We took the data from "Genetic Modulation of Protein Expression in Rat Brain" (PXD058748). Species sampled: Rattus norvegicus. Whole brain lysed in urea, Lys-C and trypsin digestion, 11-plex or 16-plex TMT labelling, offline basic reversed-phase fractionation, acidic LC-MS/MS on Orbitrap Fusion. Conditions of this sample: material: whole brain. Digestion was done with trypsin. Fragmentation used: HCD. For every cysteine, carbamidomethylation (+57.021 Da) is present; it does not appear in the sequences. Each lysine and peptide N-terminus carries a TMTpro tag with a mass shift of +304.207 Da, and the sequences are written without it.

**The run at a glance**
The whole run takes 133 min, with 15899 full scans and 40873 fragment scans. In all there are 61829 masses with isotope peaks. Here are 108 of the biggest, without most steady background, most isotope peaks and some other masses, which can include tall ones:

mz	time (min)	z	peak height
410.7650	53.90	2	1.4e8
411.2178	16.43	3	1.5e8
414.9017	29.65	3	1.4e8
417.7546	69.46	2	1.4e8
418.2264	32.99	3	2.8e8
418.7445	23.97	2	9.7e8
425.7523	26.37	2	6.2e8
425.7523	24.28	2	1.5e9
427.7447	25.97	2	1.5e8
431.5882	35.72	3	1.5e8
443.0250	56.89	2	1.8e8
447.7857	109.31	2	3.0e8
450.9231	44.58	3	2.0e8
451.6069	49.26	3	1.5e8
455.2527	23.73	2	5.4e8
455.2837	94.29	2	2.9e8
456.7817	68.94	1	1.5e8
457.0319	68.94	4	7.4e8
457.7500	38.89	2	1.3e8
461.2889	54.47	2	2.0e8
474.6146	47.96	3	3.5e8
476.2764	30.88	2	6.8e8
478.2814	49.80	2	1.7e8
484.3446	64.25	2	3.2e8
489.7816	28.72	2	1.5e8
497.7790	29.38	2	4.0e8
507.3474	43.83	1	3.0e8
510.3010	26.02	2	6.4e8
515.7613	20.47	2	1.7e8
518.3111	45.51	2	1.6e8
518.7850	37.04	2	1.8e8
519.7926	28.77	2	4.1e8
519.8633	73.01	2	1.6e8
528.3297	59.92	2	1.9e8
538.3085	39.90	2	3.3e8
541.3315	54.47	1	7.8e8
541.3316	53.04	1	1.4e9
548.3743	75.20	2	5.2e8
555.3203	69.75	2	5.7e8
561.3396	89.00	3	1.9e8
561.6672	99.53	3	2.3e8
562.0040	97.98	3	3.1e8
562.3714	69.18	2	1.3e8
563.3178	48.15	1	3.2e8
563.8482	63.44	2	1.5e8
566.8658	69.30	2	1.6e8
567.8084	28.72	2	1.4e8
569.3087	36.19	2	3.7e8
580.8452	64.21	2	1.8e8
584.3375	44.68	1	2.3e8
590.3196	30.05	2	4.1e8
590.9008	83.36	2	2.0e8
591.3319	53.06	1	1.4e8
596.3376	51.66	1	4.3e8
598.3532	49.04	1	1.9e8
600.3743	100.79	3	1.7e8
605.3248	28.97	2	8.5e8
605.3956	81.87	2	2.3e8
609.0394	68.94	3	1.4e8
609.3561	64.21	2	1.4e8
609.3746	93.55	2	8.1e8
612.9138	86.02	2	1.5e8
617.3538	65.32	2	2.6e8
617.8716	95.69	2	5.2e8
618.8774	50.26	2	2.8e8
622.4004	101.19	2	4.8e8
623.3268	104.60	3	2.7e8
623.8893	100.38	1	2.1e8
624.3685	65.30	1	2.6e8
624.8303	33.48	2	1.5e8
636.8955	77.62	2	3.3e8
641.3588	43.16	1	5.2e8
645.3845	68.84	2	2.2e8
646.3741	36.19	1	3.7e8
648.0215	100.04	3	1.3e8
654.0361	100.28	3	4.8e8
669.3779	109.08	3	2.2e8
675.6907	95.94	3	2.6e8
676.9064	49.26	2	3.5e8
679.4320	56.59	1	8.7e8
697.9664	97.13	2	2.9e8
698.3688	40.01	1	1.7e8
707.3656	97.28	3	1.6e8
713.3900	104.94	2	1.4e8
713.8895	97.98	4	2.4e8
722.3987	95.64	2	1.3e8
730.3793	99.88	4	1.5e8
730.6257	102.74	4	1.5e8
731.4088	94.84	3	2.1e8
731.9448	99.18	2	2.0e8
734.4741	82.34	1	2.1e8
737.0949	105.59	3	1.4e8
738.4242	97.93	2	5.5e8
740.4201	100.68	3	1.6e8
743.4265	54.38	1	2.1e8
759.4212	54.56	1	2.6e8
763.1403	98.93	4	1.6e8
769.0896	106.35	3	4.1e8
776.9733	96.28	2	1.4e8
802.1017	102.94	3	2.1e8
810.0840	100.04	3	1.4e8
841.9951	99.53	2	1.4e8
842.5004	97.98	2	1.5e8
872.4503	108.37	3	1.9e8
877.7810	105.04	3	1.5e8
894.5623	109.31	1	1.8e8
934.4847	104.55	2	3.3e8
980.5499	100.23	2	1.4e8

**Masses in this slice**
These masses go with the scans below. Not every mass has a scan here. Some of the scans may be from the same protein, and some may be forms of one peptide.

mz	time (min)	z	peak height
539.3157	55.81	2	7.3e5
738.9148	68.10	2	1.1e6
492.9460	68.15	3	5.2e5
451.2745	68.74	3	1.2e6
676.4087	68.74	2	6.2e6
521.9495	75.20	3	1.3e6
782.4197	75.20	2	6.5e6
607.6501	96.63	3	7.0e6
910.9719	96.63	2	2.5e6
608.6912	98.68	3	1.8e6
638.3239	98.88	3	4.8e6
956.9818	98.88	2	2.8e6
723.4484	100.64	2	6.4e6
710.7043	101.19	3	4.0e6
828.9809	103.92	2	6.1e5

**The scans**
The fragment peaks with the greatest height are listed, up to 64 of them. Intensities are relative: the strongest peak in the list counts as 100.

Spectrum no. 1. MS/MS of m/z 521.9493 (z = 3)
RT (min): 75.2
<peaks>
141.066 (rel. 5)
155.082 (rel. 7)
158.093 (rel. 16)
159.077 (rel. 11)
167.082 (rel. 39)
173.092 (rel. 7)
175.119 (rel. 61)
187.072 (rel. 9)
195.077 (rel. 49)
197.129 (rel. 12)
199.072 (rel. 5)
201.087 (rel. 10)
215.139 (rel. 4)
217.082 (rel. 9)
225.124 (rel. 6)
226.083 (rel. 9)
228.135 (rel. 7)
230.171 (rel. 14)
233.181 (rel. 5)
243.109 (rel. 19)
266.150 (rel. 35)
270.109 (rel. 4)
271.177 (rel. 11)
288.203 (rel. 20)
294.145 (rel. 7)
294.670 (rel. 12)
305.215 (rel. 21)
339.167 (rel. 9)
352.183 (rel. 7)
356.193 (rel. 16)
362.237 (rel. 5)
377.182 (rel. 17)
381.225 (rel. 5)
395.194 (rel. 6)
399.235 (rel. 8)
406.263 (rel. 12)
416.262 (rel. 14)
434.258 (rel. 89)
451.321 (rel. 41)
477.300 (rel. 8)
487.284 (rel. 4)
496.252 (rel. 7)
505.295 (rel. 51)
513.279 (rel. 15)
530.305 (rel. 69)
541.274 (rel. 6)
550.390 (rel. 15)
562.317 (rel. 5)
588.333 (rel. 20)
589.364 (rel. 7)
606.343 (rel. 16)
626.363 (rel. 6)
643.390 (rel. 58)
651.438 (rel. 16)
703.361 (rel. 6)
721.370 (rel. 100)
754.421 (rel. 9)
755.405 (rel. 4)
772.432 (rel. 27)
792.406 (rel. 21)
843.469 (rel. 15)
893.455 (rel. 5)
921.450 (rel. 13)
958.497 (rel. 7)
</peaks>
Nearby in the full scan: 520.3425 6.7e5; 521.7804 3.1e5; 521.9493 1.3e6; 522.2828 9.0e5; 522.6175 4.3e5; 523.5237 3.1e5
Peak assignments:
175.119: y1
288.203: y2
416.262: y3
530.305: y4
643.390: y5
772.432: y6
843.469: y7
958.497: y8
434.258: b1
505.295: b2
606.343: b3
721.370: b4
792.406: b5
921.450: b6
158.093: y1-NH3
271.177: y2-NH3
399.235: y3-NH3
513.279: y4-NH3
626.363: y5-NH3
754.421: y6-H2O
755.405: y6-NH3
487.284: b2-H2O
588.333: b3-H2O
703.361: b4-H2O
406.263: a1
477.300: a2
893.455: a6
155.082: AT-H2O internal
159.077: DA-CO internal
173.092: AT internal
187.072: DA internal
199.072: TD-H2O internal
201.087: AE internal
217.082: TD internal
228.135: LN internal
243.109: NQ internal
356.193: LNQ internal
305.215: whole tag
Peptide candidates:
- EATDAELNQLR, 99%

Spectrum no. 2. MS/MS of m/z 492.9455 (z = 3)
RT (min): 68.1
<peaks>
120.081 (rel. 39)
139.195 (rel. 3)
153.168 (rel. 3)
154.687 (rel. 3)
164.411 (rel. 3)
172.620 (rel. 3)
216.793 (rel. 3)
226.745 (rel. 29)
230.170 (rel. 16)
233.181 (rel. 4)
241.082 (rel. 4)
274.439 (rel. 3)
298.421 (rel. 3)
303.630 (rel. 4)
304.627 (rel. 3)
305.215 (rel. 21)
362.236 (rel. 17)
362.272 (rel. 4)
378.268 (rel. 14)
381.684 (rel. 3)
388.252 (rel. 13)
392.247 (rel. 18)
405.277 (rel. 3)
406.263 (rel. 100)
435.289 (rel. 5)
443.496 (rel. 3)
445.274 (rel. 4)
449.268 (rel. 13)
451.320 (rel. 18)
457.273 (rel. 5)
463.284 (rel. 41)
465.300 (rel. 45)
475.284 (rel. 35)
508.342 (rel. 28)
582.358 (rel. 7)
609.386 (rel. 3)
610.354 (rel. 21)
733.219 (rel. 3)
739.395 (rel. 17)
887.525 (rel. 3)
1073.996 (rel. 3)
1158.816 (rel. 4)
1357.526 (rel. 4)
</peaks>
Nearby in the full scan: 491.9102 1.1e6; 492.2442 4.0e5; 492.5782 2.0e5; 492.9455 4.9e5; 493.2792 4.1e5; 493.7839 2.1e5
Peak assignments:
451.320: y1
508.342: y2
609.386: y3
392.247: b1
463.284: b2
610.354: b3
739.395: b4
445.274: b2-H2O
435.289: a2
582.358: a3
120.081: imm(F)
305.215: whole tag
Peptide candidates:
- SAFEETGK, 99%

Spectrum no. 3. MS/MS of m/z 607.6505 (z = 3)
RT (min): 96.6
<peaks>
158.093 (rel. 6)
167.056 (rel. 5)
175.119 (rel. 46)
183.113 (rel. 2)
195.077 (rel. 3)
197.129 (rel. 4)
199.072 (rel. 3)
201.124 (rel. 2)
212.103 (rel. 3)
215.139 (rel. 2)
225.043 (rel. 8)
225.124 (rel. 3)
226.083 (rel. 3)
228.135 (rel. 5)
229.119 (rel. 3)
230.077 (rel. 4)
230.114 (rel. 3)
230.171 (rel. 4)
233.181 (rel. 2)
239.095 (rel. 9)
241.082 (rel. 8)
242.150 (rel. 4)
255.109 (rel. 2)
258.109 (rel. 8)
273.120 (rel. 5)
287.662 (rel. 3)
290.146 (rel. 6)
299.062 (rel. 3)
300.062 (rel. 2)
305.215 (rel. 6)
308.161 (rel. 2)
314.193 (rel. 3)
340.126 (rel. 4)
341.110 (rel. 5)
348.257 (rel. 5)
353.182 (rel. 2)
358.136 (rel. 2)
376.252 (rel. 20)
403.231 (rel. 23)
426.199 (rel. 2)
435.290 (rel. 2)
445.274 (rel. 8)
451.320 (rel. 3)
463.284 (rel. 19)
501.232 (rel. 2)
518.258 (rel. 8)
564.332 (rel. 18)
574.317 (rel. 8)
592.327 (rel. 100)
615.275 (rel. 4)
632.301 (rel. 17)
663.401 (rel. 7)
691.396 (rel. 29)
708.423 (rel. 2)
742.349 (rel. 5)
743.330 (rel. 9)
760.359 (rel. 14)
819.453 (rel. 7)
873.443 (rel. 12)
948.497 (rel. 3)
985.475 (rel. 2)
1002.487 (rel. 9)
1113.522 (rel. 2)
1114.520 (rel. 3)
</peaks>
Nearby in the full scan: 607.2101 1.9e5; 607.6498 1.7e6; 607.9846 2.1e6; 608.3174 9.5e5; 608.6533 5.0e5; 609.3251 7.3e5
Peak assignments:
175.119: y1
290.146: y2
403.231: y3
518.258: y4
632.301: y5
760.359: y6
873.443: y7
1002.487: y8
376.252: b1
463.284: b2
592.327: b3
691.396: b4
819.453: b5
948.497: b6
158.093: y1-NH3
273.120: y2-NH3
501.232: y4-NH3
615.275: y5-NH3
742.349: y6-H2O
743.330: y6-NH3
1113.522: y9-NH3
445.274: b2-H2O
574.317: b3-H2O
348.257: a1
435.290: a2
564.332: a3
663.401: a4
201.124: EV-CO internal
228.135: VQ internal
229.119: EV internal
230.077: ND internal
230.114: QE-CO internal
242.150: LQ internal
258.109: QE internal
358.136: QND internal
305.215: whole tag
1114.520: y9-NH3 isotope
Peptide candidates:
- ASEVQELQNDLDR, 99%

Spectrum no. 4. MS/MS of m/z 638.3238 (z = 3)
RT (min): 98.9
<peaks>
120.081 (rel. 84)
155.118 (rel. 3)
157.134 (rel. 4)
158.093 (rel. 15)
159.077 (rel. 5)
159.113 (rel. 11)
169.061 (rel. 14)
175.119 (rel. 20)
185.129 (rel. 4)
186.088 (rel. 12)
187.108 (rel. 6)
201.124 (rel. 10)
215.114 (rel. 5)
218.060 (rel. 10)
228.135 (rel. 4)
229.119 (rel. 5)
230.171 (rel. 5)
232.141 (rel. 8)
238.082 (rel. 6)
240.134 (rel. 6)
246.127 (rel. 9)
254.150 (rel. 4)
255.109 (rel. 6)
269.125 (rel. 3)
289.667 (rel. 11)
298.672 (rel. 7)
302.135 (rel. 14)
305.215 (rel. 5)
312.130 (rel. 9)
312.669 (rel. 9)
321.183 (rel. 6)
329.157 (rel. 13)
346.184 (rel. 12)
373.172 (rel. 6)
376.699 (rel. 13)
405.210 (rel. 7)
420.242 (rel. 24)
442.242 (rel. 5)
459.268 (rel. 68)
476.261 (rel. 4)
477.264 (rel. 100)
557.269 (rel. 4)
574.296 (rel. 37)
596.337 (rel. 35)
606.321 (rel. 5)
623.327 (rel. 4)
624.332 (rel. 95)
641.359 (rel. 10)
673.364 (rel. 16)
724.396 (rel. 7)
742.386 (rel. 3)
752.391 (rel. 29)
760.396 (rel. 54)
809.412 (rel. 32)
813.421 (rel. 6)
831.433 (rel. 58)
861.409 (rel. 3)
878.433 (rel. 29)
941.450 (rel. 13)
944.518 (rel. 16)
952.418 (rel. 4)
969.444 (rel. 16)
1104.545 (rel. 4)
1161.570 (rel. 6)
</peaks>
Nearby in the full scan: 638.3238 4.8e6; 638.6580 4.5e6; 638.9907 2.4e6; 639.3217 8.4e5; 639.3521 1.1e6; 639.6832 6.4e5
Peak assignments:
175.119: y1
232.141: y2
346.184: y3
459.268: y4
574.296: y5
673.364: y6
760.396: y7
831.433: y8
944.518: y9
1104.545: y10
1161.570: y11
420.242: b1
477.264: b2
624.332: b3
752.391: b4
809.412: b5
969.444: b6
158.093: y1-NH3
215.114: y2-NH3
329.157: y3-NH3
442.242: y4-NH3
557.269: y5-NH3
742.386: y7-H2O
813.421: y8-H2O
606.321: b3-H2O
952.418: b6-NH3
596.337: a3
724.396: a4
941.450: a6
157.134: LA-CO internal
159.077: AS internal
159.113: SV-CO internal
185.129: LA internal
186.088: QG internal
187.108: SV internal
201.124: DL-CO internal
218.060: GC internal
228.135: LN internal
229.119: DL internal
302.135: SVD internal
373.172: ASVD internal
120.081: imm(F)
305.215: whole tag
Peptide candidates:
- DGFQGCLASVDLNGR, 99%

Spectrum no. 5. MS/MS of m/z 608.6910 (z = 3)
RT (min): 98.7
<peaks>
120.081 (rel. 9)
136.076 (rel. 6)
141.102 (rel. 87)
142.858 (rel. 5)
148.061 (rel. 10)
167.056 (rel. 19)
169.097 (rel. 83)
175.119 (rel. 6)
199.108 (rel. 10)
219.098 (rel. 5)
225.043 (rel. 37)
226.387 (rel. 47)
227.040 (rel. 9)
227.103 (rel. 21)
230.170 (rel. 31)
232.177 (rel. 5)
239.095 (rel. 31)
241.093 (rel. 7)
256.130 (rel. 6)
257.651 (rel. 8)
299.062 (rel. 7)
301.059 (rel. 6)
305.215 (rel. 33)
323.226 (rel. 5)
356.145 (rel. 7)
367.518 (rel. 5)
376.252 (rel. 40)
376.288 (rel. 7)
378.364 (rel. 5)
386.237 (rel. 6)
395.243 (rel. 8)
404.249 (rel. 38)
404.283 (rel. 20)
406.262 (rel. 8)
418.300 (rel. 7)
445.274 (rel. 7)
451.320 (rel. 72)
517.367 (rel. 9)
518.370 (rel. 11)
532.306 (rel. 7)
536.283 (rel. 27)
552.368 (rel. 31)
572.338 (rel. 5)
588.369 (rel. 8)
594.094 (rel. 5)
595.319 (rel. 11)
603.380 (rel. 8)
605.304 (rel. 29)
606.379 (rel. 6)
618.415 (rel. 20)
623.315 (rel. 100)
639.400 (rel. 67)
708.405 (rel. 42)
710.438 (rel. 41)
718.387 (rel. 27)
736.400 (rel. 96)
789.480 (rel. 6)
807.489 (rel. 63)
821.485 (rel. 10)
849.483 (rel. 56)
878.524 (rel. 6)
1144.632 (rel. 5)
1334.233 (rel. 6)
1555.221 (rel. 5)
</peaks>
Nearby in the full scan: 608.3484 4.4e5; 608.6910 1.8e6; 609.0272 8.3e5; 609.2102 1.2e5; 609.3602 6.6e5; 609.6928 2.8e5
Peak assignments:
451.320: y1
552.368: y2
639.400: y3
710.438: y4
807.489: y5
404.249: y5^2
878.524: y6
376.252: b1
536.283: b2
623.315: b3
736.400: b4
849.483: b5
789.480: y5-H2O
395.243: y5-H2O^2
605.304: b3-H2O
718.387: b4-H2O
595.319: a3
708.405: a4
821.485: a5
141.102: PA-CO internal
169.097: PA internal
256.130: PAS internal
305.215: whole tag
Peptide candidates:
- ACSLLPAPASTK, 99%

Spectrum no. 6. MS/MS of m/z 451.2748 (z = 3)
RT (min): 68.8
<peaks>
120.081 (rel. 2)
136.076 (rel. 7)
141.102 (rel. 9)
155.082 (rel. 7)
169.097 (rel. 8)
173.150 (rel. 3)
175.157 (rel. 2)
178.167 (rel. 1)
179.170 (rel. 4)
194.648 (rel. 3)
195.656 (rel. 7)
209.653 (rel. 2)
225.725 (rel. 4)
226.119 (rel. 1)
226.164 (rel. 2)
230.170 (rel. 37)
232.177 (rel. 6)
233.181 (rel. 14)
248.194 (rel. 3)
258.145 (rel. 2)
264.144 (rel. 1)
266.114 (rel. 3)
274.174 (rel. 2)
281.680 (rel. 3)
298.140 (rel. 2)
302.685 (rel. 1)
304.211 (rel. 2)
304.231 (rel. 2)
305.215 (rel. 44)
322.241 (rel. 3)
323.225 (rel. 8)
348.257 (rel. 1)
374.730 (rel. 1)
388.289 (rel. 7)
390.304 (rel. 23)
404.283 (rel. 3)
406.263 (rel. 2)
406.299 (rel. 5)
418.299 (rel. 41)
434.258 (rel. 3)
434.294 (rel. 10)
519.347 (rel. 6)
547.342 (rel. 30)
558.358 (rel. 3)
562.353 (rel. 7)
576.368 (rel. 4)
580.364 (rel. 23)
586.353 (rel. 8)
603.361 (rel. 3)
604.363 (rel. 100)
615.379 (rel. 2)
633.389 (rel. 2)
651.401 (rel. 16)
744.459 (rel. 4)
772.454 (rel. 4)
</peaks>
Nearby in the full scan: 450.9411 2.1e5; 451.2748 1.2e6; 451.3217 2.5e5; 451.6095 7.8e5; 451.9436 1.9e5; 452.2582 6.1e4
Peak assignments:
226.164: y1^2
580.364: y2
651.401: y3
374.730: y4^2
418.299: b1
547.342: b2
604.363: b3
772.454: b5
434.294: y1-NH3
562.353: y2-H2O
281.680: y2-H2O^2
633.389: y3-H2O
586.353: b3-H2O
390.304: a1
519.347: a2
576.368: a3
744.459: a5
141.102: PA-CO internal
155.082: GP internal
169.097: PA internal
226.119: GPA internal
298.140: PAE internal
305.215: whole tag
Peptide candidates:
- IEGPAEK, 99%

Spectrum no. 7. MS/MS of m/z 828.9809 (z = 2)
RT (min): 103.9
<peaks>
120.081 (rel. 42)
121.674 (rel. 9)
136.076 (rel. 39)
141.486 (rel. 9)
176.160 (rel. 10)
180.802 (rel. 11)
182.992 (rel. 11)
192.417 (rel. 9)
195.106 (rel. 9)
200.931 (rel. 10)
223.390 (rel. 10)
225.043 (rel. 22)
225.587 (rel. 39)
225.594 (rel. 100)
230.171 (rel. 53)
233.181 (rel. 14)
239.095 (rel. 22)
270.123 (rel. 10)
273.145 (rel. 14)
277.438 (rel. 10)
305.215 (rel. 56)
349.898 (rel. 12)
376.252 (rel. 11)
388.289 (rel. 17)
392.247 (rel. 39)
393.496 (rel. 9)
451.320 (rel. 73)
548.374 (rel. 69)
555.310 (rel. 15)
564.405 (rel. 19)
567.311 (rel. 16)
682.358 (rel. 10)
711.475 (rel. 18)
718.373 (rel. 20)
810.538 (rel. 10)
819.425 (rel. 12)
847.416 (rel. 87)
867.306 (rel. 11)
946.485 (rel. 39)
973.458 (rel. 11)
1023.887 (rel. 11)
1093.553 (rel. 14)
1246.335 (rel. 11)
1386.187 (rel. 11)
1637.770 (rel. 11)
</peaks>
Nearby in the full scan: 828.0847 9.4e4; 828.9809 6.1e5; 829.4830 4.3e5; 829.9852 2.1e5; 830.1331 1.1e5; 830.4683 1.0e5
Peak assignments:
451.320: y1
564.405: y2
711.475: y3
810.538: y4
392.247: b1
555.310: b2
718.373: b3
847.416: b4
946.485: b5
1093.553: b6
819.425: a4
120.081: imm(F)
136.076: imm(Y)
305.215: whole tag
Peptide candidates:
- SYYEVFLK, 99%

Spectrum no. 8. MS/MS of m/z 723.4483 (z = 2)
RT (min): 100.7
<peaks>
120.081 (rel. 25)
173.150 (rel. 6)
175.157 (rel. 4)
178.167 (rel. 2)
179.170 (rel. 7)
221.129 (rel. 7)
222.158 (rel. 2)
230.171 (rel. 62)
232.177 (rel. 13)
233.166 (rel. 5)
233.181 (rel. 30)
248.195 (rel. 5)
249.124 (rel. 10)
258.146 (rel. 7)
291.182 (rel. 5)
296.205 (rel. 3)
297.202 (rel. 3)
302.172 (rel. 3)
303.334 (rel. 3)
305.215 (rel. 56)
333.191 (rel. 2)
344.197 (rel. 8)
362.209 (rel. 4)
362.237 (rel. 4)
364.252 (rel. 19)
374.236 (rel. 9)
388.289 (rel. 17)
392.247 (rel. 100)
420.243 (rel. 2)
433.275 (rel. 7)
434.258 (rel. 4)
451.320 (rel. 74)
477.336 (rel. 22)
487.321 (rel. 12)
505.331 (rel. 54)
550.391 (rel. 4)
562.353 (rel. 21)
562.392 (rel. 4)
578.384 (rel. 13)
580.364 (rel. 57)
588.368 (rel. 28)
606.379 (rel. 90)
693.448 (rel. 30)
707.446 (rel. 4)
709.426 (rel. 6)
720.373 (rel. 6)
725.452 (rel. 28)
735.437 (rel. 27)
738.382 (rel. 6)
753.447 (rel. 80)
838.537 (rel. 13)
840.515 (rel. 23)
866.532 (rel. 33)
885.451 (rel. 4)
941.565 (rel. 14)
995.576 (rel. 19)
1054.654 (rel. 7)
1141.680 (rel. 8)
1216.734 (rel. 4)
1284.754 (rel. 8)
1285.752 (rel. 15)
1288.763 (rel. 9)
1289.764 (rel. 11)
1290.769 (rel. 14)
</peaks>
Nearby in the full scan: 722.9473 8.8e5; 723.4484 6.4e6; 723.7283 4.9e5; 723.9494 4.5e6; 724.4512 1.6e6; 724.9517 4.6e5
Peak assignments:
451.320: y1
580.364: y2
693.448: y3
840.515: y4
941.565: y5
1054.654: y6
392.247: b1
505.331: b2
606.379: b3
753.447: b4
866.532: b5
995.576: b6
562.353: y2-H2O
487.321: b2-H2O
588.368: b3-H2O
735.437: b4-H2O
364.252: a1
477.336: a2
578.384: a3
725.452: a4
838.537: a5
221.129: TF-CO internal
249.124: TF internal
344.197: LTF-H2O internal
362.209: LTF internal
120.081: imm(F)
305.215: whole tag
Peptide candidates:
- SLTFIEK, 98%

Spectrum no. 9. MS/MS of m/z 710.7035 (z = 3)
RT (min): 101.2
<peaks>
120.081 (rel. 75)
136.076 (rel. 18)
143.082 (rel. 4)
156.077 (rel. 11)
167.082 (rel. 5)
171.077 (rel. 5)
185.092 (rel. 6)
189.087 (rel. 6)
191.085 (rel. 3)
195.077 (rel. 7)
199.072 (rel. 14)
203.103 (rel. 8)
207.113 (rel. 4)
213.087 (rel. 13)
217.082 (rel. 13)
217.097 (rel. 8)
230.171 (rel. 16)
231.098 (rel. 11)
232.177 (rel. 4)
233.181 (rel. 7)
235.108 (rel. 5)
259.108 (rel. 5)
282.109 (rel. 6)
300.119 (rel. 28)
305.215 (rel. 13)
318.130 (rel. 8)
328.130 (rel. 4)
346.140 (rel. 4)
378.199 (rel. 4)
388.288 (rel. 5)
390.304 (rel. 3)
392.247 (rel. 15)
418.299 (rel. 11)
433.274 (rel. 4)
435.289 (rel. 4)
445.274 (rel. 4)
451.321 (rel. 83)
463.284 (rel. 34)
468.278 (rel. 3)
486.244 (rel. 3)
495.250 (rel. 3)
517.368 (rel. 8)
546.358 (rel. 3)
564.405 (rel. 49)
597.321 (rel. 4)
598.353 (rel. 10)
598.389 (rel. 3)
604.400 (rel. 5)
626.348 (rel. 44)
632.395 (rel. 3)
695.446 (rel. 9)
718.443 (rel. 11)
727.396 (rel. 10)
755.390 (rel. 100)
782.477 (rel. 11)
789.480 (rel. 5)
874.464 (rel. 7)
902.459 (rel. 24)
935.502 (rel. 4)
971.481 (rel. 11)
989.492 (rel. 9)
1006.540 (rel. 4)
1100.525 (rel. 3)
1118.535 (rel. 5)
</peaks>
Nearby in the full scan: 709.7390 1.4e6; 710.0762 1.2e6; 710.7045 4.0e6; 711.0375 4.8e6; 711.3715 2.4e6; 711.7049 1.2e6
Peak assignments:
451.321: y1
564.405: y2
695.446: y3
782.477: y4
392.247: b1
463.284: b2
626.348: b3
755.390: b4
902.459: b5
989.492: b6
1118.535: b7
445.274: b2-H2O
971.481: b6-H2O
1100.525: b7-H2O
435.289: a2
598.353: a3
727.396: a4
874.464: a5
189.087: SE-CO internal
199.072: SE-H2O internal
203.103: ET-CO internal
207.113: AY-CO internal
213.087: ET-H2O internal
217.082: SE internal
231.098: ET internal
235.108: AY internal
300.119: SET-H2O internal
318.130: SET internal
120.081: imm(F)
136.076: imm(Y)
305.215: whole tag
Peptide candidates:
- SAYEFSETESMLK, 99%

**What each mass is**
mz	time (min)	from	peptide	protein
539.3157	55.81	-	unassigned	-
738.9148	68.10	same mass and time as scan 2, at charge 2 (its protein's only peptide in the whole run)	SAFEETGK	Cnpy3 (rests on one peptide)
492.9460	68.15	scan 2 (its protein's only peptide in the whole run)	SAFEETGK	Cnpy3 (rests on one peptide)
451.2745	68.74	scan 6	IEGPAEK	Cadps2
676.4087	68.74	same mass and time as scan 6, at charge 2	IEGPAEK	Cadps2
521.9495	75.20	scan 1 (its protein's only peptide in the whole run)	EATDAELNQLR	Golga3 (rests on one peptide)
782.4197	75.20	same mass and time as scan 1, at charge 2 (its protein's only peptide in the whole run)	EATDAELNQLR	Golga3 (rests on one peptide)
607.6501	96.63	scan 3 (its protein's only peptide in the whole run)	ASEVQELQNDLDR	Eps15l1 (rests on one peptide)
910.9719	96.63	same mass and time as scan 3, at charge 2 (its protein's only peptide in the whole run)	ASEVQELQNDLDR	Eps15l1 (rests on one peptide)
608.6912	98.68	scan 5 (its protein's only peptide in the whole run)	ACSLLPAPASTK	Psap (rests on one peptide)
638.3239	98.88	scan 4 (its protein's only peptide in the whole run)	DGFQGCLASVDLNGR	Nrxn3 (or a close relative) (rests on one peptide)
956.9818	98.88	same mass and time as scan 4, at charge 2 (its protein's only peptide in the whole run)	DGFQGCLASVDLNGR	Nrxn3 (or a close relative) (rests on one peptide)
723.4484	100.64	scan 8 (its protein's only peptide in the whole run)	SLTFIEK	Syne1 (rests on one peptide)
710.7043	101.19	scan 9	SAYEFSETESMLK	Lta4h
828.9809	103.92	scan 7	SYYEVFLK	Cadps2

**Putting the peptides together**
- Scans 6 and 7: 2 peptides of Calcium dependent secretion activator 2 (Cadps2, A0A8I6GDI0). These scans cover residues 151-158 and 828-834 of its 1307 residues.